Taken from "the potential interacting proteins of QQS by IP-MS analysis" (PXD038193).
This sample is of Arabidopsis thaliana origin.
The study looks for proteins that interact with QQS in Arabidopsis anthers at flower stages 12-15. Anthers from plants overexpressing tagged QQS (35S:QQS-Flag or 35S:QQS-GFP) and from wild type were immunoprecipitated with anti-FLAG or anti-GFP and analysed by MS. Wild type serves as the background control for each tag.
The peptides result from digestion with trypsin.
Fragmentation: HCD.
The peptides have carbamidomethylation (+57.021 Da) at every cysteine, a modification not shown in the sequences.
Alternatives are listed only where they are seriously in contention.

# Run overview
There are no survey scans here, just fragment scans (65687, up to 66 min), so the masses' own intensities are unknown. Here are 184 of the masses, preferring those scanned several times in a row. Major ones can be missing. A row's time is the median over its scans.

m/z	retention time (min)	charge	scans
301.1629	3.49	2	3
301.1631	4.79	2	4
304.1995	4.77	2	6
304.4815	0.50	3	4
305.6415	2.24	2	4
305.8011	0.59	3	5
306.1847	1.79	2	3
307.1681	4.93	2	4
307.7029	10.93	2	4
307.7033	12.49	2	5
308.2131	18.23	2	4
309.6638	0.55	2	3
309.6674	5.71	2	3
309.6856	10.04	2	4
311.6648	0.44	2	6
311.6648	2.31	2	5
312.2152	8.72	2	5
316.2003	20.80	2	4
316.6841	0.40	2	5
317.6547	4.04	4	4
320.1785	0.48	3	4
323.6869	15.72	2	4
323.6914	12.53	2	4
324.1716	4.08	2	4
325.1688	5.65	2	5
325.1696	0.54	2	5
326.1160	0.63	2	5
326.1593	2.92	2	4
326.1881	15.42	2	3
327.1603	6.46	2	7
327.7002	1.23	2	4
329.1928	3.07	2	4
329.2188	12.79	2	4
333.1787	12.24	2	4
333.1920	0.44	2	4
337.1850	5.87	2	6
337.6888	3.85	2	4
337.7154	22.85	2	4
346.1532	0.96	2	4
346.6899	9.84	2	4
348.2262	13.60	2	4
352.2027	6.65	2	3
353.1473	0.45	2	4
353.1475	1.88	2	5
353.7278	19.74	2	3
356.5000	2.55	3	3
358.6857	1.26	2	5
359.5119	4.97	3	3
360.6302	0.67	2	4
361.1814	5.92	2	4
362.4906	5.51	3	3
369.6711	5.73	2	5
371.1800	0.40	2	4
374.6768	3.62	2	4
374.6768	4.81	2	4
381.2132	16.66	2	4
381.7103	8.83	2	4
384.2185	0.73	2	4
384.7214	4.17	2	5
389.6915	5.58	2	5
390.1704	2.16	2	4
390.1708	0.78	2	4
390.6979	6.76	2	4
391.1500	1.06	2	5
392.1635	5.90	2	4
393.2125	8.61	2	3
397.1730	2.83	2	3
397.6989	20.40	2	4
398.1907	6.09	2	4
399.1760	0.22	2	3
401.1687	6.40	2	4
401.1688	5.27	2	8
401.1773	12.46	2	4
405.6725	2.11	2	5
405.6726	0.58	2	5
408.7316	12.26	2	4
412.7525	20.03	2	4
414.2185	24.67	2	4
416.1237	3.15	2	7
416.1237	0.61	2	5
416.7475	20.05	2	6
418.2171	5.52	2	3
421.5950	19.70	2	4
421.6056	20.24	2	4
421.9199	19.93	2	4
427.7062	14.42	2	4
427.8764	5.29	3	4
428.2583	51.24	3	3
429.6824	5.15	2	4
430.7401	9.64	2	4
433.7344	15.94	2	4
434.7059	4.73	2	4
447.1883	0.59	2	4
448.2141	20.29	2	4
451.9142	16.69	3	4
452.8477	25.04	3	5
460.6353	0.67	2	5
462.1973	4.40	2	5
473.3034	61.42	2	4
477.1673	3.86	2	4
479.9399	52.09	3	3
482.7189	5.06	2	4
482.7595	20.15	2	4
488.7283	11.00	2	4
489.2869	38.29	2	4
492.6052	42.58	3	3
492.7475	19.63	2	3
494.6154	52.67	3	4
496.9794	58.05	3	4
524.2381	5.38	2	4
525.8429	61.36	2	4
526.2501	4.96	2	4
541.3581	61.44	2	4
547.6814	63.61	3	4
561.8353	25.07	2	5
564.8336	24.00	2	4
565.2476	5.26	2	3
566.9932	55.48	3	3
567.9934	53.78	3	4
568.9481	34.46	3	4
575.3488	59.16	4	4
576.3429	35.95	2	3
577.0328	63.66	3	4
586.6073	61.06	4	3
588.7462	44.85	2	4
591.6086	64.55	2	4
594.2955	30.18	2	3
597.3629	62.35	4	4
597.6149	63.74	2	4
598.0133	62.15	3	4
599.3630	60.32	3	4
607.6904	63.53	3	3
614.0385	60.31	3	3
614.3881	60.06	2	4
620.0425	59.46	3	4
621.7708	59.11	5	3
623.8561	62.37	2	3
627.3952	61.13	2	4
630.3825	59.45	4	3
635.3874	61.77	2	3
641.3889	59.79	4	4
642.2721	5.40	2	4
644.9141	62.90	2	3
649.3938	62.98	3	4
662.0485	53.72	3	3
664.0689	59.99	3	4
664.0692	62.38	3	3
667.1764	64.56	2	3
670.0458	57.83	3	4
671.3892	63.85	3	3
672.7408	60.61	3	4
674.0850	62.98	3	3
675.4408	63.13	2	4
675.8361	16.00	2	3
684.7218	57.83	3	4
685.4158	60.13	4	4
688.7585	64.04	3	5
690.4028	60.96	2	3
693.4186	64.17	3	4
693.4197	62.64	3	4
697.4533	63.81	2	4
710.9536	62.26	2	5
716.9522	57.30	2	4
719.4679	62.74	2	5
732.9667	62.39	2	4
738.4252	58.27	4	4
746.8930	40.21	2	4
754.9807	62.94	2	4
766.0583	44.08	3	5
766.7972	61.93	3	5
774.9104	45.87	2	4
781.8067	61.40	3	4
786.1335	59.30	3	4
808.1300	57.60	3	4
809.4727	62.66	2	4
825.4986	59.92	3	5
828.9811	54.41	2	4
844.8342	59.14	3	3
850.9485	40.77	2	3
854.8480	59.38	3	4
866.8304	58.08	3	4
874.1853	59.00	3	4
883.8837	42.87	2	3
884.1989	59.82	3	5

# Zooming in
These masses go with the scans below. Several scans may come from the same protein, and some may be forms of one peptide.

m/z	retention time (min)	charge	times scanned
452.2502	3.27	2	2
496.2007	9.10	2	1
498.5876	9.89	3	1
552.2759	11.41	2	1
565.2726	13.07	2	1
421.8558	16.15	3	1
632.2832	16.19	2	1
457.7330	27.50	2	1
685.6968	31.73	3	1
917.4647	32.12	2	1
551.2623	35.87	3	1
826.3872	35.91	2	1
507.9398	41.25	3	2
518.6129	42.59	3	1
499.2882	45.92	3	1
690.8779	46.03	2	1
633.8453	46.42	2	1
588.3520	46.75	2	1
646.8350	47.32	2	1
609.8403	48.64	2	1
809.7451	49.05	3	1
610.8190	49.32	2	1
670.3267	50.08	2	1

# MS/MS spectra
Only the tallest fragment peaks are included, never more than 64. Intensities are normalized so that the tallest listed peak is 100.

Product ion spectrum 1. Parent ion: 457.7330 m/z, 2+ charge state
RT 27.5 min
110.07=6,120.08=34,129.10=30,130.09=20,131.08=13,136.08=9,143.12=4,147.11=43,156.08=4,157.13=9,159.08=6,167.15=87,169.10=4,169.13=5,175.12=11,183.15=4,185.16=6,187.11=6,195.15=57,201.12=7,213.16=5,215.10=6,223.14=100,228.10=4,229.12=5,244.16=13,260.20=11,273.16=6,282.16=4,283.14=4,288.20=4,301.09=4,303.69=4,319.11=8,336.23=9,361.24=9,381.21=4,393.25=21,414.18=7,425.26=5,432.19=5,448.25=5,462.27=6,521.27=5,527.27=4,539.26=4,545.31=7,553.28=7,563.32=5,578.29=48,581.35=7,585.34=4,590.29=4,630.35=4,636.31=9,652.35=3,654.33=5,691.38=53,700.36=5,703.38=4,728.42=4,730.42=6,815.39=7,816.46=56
Assigned peaks: 147.11 y1, 381.21 y3, 700.36 y6, 815.39 y7, 215.10 b2, 129.10 y1-H2O, 130.09 y1-NH3, 187.11 a2, 120.08 Imm-F
Candidate peptides:
#1 VDATFSFK, 80%
Source protein: Sterol carrier protein 2 (SCP2, Q9FMN0), if the peptide is right

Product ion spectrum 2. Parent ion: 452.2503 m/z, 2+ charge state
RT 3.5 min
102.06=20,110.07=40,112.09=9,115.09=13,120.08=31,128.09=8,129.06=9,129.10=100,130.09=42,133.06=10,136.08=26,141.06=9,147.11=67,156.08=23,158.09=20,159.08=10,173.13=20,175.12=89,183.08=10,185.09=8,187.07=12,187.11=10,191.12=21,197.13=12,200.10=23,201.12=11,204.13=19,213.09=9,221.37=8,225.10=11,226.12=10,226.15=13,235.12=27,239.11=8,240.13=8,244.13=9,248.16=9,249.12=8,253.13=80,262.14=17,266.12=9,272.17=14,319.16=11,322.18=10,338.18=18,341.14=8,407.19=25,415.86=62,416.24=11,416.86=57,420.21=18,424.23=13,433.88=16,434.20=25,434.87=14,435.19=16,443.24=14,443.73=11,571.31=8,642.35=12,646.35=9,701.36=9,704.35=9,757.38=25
Assigned peaks: 147.11 y1, 262.14 y2, 571.31 b5, 642.35 b6, 757.38 b7, 129.10 y1-H2O, 130.09 y1-NH3, 244.13 y2-H2O, 443.24 p-H2O^2, 443.73 p-NH3^2, 102.06 Imm-E, 112.09 Imm-R-NH3
Candidate peptides:
#1 RATELADK, 90%
Source protein: Guanylate-binding family protein (GBPL3, F4KG14)

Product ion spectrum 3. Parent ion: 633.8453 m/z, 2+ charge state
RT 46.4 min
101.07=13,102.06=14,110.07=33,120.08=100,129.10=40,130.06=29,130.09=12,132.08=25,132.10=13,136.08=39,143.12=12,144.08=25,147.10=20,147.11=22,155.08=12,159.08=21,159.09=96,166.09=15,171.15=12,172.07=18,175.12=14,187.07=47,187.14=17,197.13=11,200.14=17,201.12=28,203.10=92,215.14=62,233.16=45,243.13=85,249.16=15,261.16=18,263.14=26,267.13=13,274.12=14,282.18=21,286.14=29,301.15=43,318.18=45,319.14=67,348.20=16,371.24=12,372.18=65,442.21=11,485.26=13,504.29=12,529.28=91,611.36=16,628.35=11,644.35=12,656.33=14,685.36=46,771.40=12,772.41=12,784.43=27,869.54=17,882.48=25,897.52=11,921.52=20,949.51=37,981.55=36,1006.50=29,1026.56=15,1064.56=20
Assigned peaks: 132.10 y1, 318.18 y2, 611.36 y5, 882.48 y7, 981.55 y8, 187.07 b2, 286.14 b3, 656.33 b6, 949.51 b9, 159.08 a2, 921.52 a9, 102.06 Imm-E, 159.09 Imm-W
Candidate peptides:
#1 GEVVDRPPVWL, 99%
Source protein: Uroporphyrinogen decarboxylase 2, chloroplastic (HEME2, O22886)

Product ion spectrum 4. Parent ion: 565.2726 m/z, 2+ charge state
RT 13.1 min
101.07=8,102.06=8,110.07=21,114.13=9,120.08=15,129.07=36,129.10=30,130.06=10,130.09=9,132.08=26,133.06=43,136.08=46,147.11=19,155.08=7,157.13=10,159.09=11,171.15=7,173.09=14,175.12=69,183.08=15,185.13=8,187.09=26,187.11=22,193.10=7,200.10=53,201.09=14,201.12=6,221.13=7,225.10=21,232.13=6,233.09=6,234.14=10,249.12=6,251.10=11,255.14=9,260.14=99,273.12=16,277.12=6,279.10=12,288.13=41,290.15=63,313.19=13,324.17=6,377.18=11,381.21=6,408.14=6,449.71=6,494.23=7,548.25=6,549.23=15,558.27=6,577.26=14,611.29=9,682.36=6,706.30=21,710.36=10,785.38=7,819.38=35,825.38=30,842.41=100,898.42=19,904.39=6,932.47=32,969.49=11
Assigned peaks: 133.06 y1, 232.13 y2, 785.38 y7, 842.41 y8, 288.13 b2, 558.27 b5, 898.42 b8, 449.71 b8^2, 710.36 y6-H2O, 825.38 y8-NH3, 260.14 a2, 102.06 Imm-E, 159.09 Imm-W
Candidate peptides:
#1 TWGGRPENVN, 98%
Source protein: Fructose-bisphosphate aldolase 2, chloroplastic (FBA2, Q944G9)

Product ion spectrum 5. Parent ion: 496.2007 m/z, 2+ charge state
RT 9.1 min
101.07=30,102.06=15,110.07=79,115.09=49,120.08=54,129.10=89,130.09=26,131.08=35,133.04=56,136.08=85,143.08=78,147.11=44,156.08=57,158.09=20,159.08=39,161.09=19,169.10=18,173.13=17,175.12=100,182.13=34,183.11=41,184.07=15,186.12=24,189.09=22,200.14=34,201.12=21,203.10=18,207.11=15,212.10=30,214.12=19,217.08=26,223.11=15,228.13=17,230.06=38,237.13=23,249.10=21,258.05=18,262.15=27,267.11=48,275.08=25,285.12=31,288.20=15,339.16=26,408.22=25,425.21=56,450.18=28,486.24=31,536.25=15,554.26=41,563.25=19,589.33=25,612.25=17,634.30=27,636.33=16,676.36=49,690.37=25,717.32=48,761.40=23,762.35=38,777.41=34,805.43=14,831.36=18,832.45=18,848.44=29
Assigned peaks: 175.12 y1, 262.15 y2, 425.21 y3, 554.26 y4, 717.32 y5, 831.36 y6, 275.08 b2, 158.09 y1-NH3, 536.25 y4-H2O, 258.05 b2-NH3, 133.04 a1, 102.06 Imm-E, 136.08 Imm-Y
Candidate peptides:
#1 CNYEYSR, 95%
Source protein: Endonuclease 3 (ENDO3, Q8LDW6)

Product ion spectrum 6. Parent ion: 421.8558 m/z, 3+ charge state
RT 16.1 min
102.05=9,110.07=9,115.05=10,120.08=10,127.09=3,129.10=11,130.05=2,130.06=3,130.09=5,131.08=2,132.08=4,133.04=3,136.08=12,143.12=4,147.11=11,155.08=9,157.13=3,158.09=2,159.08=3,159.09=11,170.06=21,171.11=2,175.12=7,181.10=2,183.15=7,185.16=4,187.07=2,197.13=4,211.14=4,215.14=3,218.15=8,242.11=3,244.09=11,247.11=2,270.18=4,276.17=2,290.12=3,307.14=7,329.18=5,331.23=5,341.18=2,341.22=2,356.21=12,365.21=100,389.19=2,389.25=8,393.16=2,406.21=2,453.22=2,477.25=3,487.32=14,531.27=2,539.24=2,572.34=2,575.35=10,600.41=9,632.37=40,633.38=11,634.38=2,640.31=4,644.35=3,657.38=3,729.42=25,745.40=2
Assigned peaks: 147.11 y1, 307.14 y2, 406.21 y3, 477.25 y4, 640.31 y5, 389.19 y6^2, 453.22 y8^2, 539.24 y10^2, 129.10 y1-H2O, 130.09 y1-NH3, 290.12 y2-NH3, 110.07 Imm-H, 133.04 Imm-C(cam), 136.08 Imm-Y, 159.09 Imm-W
Candidate peptides:
#1 WGDAGHYAVCK, 90%
Source protein: Endonuclease 3 (ENDO3, Q8LDW6)

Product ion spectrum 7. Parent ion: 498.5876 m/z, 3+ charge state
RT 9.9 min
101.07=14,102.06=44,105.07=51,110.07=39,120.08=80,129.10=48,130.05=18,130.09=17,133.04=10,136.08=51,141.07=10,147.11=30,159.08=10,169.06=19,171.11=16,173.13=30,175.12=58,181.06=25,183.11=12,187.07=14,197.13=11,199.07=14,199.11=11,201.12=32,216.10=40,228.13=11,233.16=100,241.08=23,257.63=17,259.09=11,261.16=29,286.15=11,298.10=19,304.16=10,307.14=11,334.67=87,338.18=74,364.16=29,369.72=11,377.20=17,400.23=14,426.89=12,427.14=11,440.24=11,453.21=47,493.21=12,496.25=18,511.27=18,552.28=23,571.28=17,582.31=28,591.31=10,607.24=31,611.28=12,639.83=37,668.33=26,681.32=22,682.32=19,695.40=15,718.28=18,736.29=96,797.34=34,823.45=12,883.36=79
Assigned peaks: 175.12 y1, 440.24 y3, 511.27 y4, 582.31 y5, 695.40 y6, 823.45 y7, 591.31 y10^2, 639.83 y11^2, 426.89 y11^3, 216.10 b2, 199.07 b2-NH3, 101.07 Imm-Q, 102.06 Imm-E, 110.07 Imm-H
Candidate peptides:
#1 SQPTEQQLAAHQR, 99%
Source protein: ARF guanine-nucleotide exchange factor GNOM (GN, Q42510)

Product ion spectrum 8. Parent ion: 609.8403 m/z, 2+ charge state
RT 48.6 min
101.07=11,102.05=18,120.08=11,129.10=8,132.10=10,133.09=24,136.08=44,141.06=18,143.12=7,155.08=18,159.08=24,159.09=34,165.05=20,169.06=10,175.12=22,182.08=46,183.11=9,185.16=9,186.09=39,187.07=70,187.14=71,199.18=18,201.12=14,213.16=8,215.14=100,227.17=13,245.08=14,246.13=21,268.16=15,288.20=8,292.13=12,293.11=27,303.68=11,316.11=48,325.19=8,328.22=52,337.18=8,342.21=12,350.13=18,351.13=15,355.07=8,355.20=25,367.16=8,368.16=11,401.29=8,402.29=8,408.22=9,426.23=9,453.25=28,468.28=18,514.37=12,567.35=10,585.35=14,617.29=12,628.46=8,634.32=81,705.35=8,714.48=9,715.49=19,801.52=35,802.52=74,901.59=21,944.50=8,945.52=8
Assigned peaks: 182.08 y1, 367.16 y3, 634.32 y6, 705.35 y7, 215.14 b2, 328.22 b3, 292.13 y2-H2O, 293.11 y2-NH3, 350.13 y3-NH3, 617.29 y6-NH3, 567.35 b6-H2O, 187.14 a2, 268.16 int PGL, 325.19 int PGLG, 355.20 int VSAP, 453.25 int PGLGQ, 101.07 Imm-Q, 136.08 Imm-Y
Candidate peptides:
#1 TLLVSAPGLGQY, 99%
Source protein: Fructose-bisphosphate aldolase 2, chloroplastic (FBA2, Q944G9) (or a close relative)

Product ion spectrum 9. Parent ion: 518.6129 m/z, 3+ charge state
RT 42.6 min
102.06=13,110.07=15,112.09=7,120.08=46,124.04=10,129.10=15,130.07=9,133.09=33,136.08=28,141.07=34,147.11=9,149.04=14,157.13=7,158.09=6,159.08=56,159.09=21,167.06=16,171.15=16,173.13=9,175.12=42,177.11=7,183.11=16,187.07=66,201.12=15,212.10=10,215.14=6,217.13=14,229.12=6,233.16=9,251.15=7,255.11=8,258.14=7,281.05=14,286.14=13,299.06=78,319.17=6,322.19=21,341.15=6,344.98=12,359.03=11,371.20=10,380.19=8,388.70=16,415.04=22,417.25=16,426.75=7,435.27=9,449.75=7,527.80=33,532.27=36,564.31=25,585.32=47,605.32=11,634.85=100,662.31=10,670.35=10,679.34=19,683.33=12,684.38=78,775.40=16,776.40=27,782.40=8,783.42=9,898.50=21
Compared with scan 3, the neutral mass is about 287.14 Da heavier. Recurring here: scan 3's b2 and b3. Shifted by that mass: that scan's y2 to 605.32 (y4 here), y5 to 898.50 (y7 here).
Assigned peaks: 175.12 y1, 605.32 y4, 898.50 y7, 449.75 y7^2, 527.80 y8^2, 585.32 y9^2, 634.85 y10^2, 684.38 y11^2, 187.07 b2, 286.14 b3, 158.09 y1-NH3, 159.08 a2, 258.14 a3, 371.20 int VDR, 102.06 Imm-E, 112.09 Imm-R-NH3, 159.09 Imm-W
Candidate peptides:
#1 GEVVDRPPVWLMR, 99%
Source protein: Uroporphyrinogen decarboxylase 2, chloroplastic (HEME2, O22886)
Looks chimeric with: AIHLEPNPFDIER (3+), giving 322.19 b3, 417.25 y3, 435.27 b4, 532.27 y4, 564.31 b5, 679.34 y5, 775.40 b7

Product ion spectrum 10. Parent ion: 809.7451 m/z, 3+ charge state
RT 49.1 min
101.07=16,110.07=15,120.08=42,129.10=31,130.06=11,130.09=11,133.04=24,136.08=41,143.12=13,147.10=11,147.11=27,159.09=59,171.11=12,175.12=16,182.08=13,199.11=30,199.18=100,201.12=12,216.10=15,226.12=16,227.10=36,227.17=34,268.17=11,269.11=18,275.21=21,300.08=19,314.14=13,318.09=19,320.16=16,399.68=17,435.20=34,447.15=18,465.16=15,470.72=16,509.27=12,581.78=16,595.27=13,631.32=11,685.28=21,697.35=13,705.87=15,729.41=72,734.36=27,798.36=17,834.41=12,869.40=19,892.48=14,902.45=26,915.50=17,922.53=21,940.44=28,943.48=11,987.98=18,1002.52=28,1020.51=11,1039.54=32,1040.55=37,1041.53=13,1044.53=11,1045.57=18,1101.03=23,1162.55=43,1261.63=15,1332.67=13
Assigned peaks: 147.11 y1, 275.21 y2, 729.41 y6, 915.50 y7, 1002.52 y8, 1162.55 y9, 581.78 y9^2, 1261.63 y10, 631.32 y10^2, 1332.67 y11, 987.98 y18^2, 1101.03 y20^2, 734.36 y20^3, 227.17 b2, 129.10 y1-H2O, 130.09 y1-NH3, 199.18 a2, 314.14 int PES, 133.04 Imm-C(cam), 159.09 Imm-W
Candidate peptides:
#1 LLPESANGELAAVCSWPDEIKK, 90%
Source protein: Endonuclease 3 (ENDO3, Q8LDW6)

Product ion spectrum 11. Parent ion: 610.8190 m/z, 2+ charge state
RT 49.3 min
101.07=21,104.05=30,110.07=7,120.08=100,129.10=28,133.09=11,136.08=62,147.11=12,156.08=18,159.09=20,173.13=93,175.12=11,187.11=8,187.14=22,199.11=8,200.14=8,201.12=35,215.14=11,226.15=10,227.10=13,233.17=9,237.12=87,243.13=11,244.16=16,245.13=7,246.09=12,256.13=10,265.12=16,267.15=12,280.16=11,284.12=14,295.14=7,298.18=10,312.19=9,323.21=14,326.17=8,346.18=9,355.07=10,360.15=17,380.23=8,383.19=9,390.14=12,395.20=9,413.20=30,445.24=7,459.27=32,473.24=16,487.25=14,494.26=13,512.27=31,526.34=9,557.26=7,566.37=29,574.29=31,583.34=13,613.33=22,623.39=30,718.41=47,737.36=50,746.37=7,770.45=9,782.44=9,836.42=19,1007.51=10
Assigned peaks: 147.11 y1, 718.41 y6, 390.14 b4, 129.10 y1-H2O, 104.05 Imm-M, 120.08 Imm-F
Candidate peptides:
#1 SGMNIPFDIVK, 55%
Source protein: Uroporphyrinogen decarboxylase 2, chloroplastic (HEME2, O22886), if the peptide is right

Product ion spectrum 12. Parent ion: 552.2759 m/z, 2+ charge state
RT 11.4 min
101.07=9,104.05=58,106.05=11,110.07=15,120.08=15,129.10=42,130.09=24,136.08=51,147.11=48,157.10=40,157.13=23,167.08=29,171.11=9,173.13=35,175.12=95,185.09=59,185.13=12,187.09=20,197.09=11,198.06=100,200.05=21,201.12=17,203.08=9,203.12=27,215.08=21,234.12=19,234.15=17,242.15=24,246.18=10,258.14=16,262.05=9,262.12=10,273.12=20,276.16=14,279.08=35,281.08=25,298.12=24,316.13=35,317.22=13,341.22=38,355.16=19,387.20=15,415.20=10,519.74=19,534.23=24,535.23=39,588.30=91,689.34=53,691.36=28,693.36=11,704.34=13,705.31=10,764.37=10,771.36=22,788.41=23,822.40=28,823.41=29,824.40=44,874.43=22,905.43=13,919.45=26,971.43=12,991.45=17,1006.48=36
Assigned peaks: 147.11 y1, 234.15 y2, 588.30 y6, 689.34 y7, 788.41 y8, 919.45 y9, 1006.48 y10, 185.09 b2, 316.13 b3, 415.20 b4, 129.10 y1-H2O, 130.09 y1-NH3, 167.08 b2-H2O, 298.12 b3-H2O, 157.10 a2, 387.20 a4, 355.16 int PGAE, 104.05 Imm-M
Candidate peptides:
#1 PSMVTPGAESK, 99%
Source protein: Fructose-bisphosphate aldolase 2, chloroplastic (FBA2, Q944G9)

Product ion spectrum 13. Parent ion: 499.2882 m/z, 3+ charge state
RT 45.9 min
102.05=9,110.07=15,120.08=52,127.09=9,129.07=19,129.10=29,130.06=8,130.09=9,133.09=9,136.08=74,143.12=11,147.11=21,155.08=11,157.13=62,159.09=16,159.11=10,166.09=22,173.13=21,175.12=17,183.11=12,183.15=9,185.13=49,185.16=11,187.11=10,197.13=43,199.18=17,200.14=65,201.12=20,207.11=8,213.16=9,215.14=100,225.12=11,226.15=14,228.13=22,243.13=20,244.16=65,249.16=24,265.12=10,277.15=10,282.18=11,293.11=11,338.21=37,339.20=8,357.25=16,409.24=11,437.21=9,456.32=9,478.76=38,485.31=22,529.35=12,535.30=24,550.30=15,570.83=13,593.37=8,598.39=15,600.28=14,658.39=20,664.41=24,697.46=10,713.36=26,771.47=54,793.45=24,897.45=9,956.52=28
Assigned peaks: 147.11 y1, 244.16 y2, 357.25 y3, 456.32 y4, 593.37 y5, 664.41 y6, 793.45 y7, 956.52 y8, 478.76 y8^2, 535.30 y9^2, 570.83 y10^2, 243.13 b2, 129.10 y1-H2O, 130.09 y1-NH3, 226.15 y2-H2O, 225.12 b2-H2O, 338.21 b3-H2O, 409.24 b4-H2O, 102.05 a1, 215.14 a2, 437.21 int EAHV, 110.07 Imm-H, 136.08 Imm-Y
Candidate peptides:
#1 EILALYEAHVLPK, 99%
Source protein: Guanylate-binding family protein (GBPL3, F4KG14)

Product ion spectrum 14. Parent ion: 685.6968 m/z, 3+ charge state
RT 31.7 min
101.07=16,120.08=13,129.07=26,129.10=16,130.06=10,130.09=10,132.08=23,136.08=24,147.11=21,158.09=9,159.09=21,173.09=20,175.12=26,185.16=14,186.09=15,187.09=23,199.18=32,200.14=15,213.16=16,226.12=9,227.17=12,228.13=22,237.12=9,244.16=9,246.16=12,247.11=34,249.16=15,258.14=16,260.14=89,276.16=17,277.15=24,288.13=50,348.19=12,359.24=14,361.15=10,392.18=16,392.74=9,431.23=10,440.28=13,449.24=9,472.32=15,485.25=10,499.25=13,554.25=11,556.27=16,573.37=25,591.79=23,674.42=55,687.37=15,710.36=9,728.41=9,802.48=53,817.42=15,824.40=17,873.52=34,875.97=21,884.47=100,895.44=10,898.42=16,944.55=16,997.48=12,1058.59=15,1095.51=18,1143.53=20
Compared with scan 4, the neutral mass is about 925.54 Da heavier. The peaks in common include that scan's b2 and b8. Moved by the same mass: scan 4's y1 to 1058.59 (y10 here).
Assigned peaks: 175.12 y1, 246.16 y2, 359.24 y3, 472.32 y4, 573.37 y5, 674.42 y6, 802.48 y7, 873.52 y8, 944.55 y9, 1058.59 y10, 884.47 y17^2, 288.13 b2, 898.42 b8, 997.48 b9, 499.25 b9^2, 556.27 b10^2, 591.79 b11^2, 158.09 y1-NH3, 392.74 y7-H2O^2, 875.97 y17-NH3^2, 260.14 a2, 186.09 int NA, 199.18 int LL-CO, 227.17 int LL, 101.07 Imm-Q, 159.09 Imm-W
Candidate peptides:
#1 TWGGRPENVNAAQTTLLAR, 99%
Source protein: Fructose-bisphosphate aldolase 2, chloroplastic (FBA2, Q944G9)

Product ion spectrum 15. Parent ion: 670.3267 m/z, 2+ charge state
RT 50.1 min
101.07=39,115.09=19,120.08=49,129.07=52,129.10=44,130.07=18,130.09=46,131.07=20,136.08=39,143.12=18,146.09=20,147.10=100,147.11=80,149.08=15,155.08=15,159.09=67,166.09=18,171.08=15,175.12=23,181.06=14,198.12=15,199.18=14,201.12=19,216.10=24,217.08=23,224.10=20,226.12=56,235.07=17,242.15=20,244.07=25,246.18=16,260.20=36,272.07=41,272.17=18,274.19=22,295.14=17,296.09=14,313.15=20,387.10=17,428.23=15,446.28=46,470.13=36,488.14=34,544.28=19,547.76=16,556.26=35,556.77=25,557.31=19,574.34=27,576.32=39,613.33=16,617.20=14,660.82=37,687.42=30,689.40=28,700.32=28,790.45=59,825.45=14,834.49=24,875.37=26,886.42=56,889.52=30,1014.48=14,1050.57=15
Assigned peaks: 175.12 y1, 700.32 y5, 886.42 y7, 1014.48 y8, 556.26 y9^2, 547.76 y9-NH3^2, 201.12 a2, 101.07 Imm-Q, 120.08 Imm-F
Candidate peptides:
#1 LDPQSVACFFR, 90%
Source protein: ARF guanine-nucleotide exchange factor GNOM (GN, Q42510)
Looks chimeric with: QCDTFIQWLK (2+), giving 147.11 y1, 260.20 y2, 446.28 y3, 574.34 y4, 687.42 y5, 1050.57 y8

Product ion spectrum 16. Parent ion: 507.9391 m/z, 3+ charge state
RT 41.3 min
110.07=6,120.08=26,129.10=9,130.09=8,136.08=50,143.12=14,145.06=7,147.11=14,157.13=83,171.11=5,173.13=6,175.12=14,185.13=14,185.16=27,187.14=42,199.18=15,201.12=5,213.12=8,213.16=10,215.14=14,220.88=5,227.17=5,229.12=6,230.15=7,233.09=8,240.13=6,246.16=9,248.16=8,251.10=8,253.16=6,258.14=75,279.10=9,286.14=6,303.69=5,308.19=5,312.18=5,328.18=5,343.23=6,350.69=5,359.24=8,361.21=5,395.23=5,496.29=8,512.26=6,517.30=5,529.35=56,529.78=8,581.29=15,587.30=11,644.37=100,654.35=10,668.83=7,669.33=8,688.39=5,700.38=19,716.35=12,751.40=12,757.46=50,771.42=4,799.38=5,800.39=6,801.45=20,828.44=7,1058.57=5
Assigned peaks: 147.11 y1, 248.16 y2, 395.23 y3, 581.29 y5, 751.40 y7, 496.29 b4, 700.38 b6, 350.69 b6^2, 771.42 b7, 828.44 b8, 129.10 y1-H2O, 130.09 y1-NH3, 230.15 y2-H2O, 253.16 b2-NH3, 175.12 b3-H2O^2, 240.13 b4-NH3^2, 120.08 Imm-F
Candidate peptides:
#1 LRPEFGAGLDAFTK, 99%
Source protein: Guanylate-binding family protein (GBPL3, F4KG14)

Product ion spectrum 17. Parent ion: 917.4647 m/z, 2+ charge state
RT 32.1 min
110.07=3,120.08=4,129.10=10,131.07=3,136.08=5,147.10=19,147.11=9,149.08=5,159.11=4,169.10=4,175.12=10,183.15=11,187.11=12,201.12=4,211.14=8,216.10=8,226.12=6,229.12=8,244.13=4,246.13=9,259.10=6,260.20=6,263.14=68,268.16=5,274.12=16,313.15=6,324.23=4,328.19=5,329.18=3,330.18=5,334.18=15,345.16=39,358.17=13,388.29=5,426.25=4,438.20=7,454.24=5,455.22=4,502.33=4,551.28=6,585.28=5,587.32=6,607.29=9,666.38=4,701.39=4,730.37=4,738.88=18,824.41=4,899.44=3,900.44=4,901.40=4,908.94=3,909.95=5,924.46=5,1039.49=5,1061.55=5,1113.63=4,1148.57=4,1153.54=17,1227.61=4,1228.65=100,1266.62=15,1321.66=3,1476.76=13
Assigned peaks: 147.11 y1, 260.20 y2, 388.29 y3, 666.38 y5, 924.46 y7, 1153.54 y9, 1266.62 y10, 1476.76 y12, 738.88 y12^2, 824.41 y14^2, 187.11 b2, 244.13 b3, 358.17 b4, 455.22 b5, 1039.49 b10, 129.10 y1-H2O, 730.37 y12-NH3^2, 169.10 b2-H2O, 226.12 b3-H2O, 438.20 b5-NH3, 551.28 b6-NH3, 159.11 a2, 330.18 a4, 908.94 p-NH3^2, 259.10 int SGN, 324.23 int PIL, 136.08 Imm-Y
Candidate peptides:
#1 VSGNPILNDEEYDKLK, 99%
Source protein: PGR5-like protein 1A, chloroplastic (PGRL1A, Q8H112)

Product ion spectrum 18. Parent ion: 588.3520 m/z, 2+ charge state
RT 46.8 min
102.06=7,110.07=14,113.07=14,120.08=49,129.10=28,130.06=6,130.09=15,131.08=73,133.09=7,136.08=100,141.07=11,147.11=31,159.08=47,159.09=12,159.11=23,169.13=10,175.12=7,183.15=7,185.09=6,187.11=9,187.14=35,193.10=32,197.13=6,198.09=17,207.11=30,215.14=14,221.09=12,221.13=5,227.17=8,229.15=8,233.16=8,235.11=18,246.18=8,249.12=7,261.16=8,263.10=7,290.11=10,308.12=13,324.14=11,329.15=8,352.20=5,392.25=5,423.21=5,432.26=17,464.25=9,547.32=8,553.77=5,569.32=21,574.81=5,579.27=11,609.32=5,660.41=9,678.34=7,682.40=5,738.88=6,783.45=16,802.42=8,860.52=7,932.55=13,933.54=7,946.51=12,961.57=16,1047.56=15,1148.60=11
Assigned peaks: 175.12 y1, 547.32 y5, 660.41 y6, 860.52 y8, 961.57 y9, 215.14 b2, 197.13 b2-H2O, 187.14 a2
Candidate peptides:
#1 TITSLLSITAR, 90%
Source protein: ARF guanine-nucleotide exchange factor GNOM (GN, Q42510)

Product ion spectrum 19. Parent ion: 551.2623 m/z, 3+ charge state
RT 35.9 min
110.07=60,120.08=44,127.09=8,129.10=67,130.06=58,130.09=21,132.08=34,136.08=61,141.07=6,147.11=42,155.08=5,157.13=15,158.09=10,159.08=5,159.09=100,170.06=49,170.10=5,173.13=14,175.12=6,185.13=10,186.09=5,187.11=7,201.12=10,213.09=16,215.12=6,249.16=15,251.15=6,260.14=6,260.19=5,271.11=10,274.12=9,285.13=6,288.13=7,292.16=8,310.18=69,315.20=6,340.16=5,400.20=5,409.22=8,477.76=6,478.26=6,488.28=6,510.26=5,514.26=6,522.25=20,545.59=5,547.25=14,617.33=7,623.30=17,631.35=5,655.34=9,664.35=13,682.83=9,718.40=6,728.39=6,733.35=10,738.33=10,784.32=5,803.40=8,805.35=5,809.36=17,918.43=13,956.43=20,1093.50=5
Assigned peaks: 147.11 y1, 310.18 y2, 522.25 y4, 623.30 y5, 738.33 y6, 809.36 y7, 956.43 y8, 1093.50 y9, 547.25 y9^2, 682.83 y12^2, 733.35 y13^2, 288.13 b2, 129.10 y1-H2O, 130.09 y1-NH3, 292.16 y2-H2O, 260.14 a2, 545.59 p-NH3^3, 157.13 int AL-CO, 185.13 int AL, 213.09 int PD, 251.15 int LH, 285.13 int HF, 409.22 int SALH, 110.07 Imm-H, 120.08 Imm-F, 136.08 Imm-Y, 159.09 Imm-W
Candidate peptides:
#1 WTSALHFADTPDYK, 99%
Source protein: Endonuclease 3 (ENDO3, Q8LDW6)

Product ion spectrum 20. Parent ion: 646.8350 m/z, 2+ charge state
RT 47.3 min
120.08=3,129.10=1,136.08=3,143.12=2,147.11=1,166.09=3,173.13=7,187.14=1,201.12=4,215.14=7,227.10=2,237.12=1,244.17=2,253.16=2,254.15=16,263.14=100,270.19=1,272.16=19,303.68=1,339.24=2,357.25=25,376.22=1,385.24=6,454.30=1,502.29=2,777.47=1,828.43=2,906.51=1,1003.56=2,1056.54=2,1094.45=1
Assigned peaks: 166.09 y1, 237.12 y2, 270.19 b2, 828.43 b8, 1056.54 b10, 253.16 b2-NH3, 120.08 Imm-F
Candidate peptides:
#1 LRPEFGAGLDAF, 85%
Source protein: Guanylate-binding family protein (GBPL3, F4KG14)

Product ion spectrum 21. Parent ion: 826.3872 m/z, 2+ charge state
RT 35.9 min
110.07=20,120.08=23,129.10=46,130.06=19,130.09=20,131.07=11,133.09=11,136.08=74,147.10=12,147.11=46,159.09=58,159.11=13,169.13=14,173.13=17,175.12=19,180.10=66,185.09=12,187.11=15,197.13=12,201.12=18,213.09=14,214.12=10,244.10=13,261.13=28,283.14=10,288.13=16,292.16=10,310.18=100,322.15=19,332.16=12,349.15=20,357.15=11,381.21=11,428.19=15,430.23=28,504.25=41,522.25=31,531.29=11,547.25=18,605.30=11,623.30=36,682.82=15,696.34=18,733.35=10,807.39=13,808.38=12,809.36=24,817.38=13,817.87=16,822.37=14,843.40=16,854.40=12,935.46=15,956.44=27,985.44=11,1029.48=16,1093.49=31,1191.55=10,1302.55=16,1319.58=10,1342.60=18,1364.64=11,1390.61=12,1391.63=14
Same neutral mass as scan 19, at another charge and at about the same time. The peaks in common include that scan's y4, y5, y7, y8, y9, y9^2, y12^2 and y13^2.
Assigned peaks: 147.11 y1, 310.18 y2, 522.25 y4, 623.30 y5, 809.36 y7, 956.44 y8, 1093.49 y9, 547.25 y9^2, 1364.64 y12, 682.82 y12^2, 733.35 y13^2, 288.13 b2, 696.34 b6, 843.40 b7, 1029.48 b9, 1342.60 b12, 129.10 y1-H2O, 130.09 y1-NH3, 292.16 y2-H2O, 504.25 y4-H2O, 605.30 y5-H2O, 357.15 b3-H2O, 428.19 b4-H2O, 817.38 p-H2O^2, 817.87 p-NH3^2, 185.09 int PD-CO, 213.09 int PD, 110.07 Imm-H, 120.08 Imm-F, 136.08 Imm-Y, 159.09 Imm-W
Candidate peptides:
#1 WTSALHFADTPDYK, 99%
Source protein: Endonuclease 3 (ENDO3, Q8LDW6)

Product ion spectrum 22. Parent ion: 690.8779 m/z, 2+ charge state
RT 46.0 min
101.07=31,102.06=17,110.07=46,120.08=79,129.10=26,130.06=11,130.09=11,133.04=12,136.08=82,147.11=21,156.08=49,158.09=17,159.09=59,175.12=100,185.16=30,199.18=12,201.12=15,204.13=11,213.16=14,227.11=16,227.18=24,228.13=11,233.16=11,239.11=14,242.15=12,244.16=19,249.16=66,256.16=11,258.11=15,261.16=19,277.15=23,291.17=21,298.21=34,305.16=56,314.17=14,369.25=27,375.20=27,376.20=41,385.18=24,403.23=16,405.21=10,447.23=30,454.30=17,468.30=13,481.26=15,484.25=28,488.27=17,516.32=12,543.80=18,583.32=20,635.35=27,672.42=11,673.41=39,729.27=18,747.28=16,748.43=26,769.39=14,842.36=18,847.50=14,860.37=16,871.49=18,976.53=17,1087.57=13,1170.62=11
Assigned peaks: 147.11 y1, 261.16 y2, 375.20 y3, 488.27 y4, 635.35 y5, 748.43 y6, 847.50 y7, 976.53 y8, 277.15 b2, 405.21 b3, 129.10 y1-H2O, 130.09 y1-NH3, 1087.57 y9-NH3, 543.80 y9-H2O^2, 249.16 a2, 101.07 Imm-Q, 102.06 Imm-E, 120.08 Imm-F, 136.08 Imm-Y
Candidate peptides:
#1 YLQEVLFLNNK, 99%
Source protein: Leucine-rich repeat (LRR) family protein (AN1_LOCUS4092, A0A654EST8)

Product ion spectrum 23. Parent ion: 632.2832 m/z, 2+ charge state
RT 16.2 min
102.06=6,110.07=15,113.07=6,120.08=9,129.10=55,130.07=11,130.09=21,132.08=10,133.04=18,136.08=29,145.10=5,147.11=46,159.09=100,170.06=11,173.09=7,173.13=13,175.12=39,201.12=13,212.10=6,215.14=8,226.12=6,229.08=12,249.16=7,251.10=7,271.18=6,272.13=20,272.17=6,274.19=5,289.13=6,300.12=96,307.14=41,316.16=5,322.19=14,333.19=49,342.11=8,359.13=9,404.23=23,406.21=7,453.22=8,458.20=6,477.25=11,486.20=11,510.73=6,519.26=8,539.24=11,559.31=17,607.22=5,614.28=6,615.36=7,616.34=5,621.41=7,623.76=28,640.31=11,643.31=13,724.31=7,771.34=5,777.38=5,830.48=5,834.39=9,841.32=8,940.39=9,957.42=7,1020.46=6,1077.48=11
The same neutral mass as scan 6, at another charge and at about the same time. Shared peaks include scan 6's y1, y2, y3, y4, y5, y8^2 and y10^2.
Assigned peaks: 147.11 y1, 307.14 y2, 406.21 y3, 477.25 y4, 640.31 y5, 777.38 y6, 834.39 y7, 453.22 y8^2, 1020.46 y9, 510.73 y9^2, 1077.48 y10, 539.24 y10^2, 359.13 b3, 957.42 b9, 129.10 y1-H2O, 130.09 y1-NH3, 289.13 y2-H2O, 623.76 p-NH3^2, 110.07 Imm-H, 133.04 Imm-C(cam), 136.08 Imm-Y, 159.09 Imm-W
Candidate peptides:
#1 WGDAGHYAVCK, 99%
Source protein: Endonuclease 3 (ENDO3, Q8LDW6)

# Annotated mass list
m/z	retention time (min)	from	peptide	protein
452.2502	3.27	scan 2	RATELADK	GBPL3
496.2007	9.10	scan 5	CNYEYSR	ENDO3
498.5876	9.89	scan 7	SQPTEQQLAAHQR	GN
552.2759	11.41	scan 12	PSMVTPGAESK	FBA2
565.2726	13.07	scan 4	TWGGRPENVN	FBA2
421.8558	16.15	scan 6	WGDAGHYAVCK	ENDO3
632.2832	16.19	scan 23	WGDAGHYAVCK	ENDO3
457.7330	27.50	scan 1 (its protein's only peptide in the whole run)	VDATFSFK (uncertain)	SCP2, if the peptide is right (rests on one peptide)
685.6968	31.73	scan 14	TWGGRPENVNAAQTTLLAR	FBA2
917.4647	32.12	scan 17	VSGNPILNDEEYDKLK	PGRL1A
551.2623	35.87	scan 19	WTSALHFADTPDYK	ENDO3
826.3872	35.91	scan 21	WTSALHFADTPDYK	ENDO3
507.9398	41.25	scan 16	LRPEFGAGLDAFTK	GBPL3
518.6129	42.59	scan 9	GEVVDRPPVWLMR	HEME2
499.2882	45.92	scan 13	EILALYEAHVLPK	GBPL3
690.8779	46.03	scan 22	YLQEVLFLNNK	Leucine-rich repeat (LRR) family protein (A0A654EST8)
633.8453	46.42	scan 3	GEVVDRPPVWL	HEME2
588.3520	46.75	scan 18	TITSLLSITAR	GN
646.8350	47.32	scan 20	LRPEFGAGLDAF	GBPL3
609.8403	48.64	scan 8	TLLVSAPGLGQY	FBA2 (or a close relative)
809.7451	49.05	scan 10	LLPESANGELAAVCSWPDEIKK	ENDO3
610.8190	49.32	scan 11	SGMNIPFDIVK (uncertain)	HEME2, if the peptide is right
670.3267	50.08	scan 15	LDPQSVACFFR	GN

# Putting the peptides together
- Scans 2, 13, 16 and 20: 4 peptides of Guanylate-binding family protein (GBPL3, F4KG14). These scans cover residues 289-302, 800-807 and 1052-1064 of its 1082 residues.
- Scans 3 and 9: 2 peptides of Uroporphyrinogen decarboxylase 2, chloroplastic (HEME2, O22886). These scans cover residues 62-74 of its 394 residues. Scan 11 may belong here too.
- Scans 4, 8, 12 and 14: 4 peptides of Fructose-bisphosphate aldolase 2, chloroplastic (FBA2, Q944G9). These scans cover residues 100-111, 268-278 and 348-366 of its 398 residues. 1 of the peptides could also come from a close relative.
- Scans 5, 6, 10, 19, 21 and 23: 4 peptides of Endonuclease 3 (ENDO3, Q8LDW6). These scans cover residues 25-35, 52-73 and 79-99 of its 294 residues.
- Scans 7, 15 and 18: 3 peptides of ARF guanine-nucleotide exchange factor GNOM (GN, Q42510). These scans cover residues 593-603, 969-981 and 1146-1156 of its 1451 residues.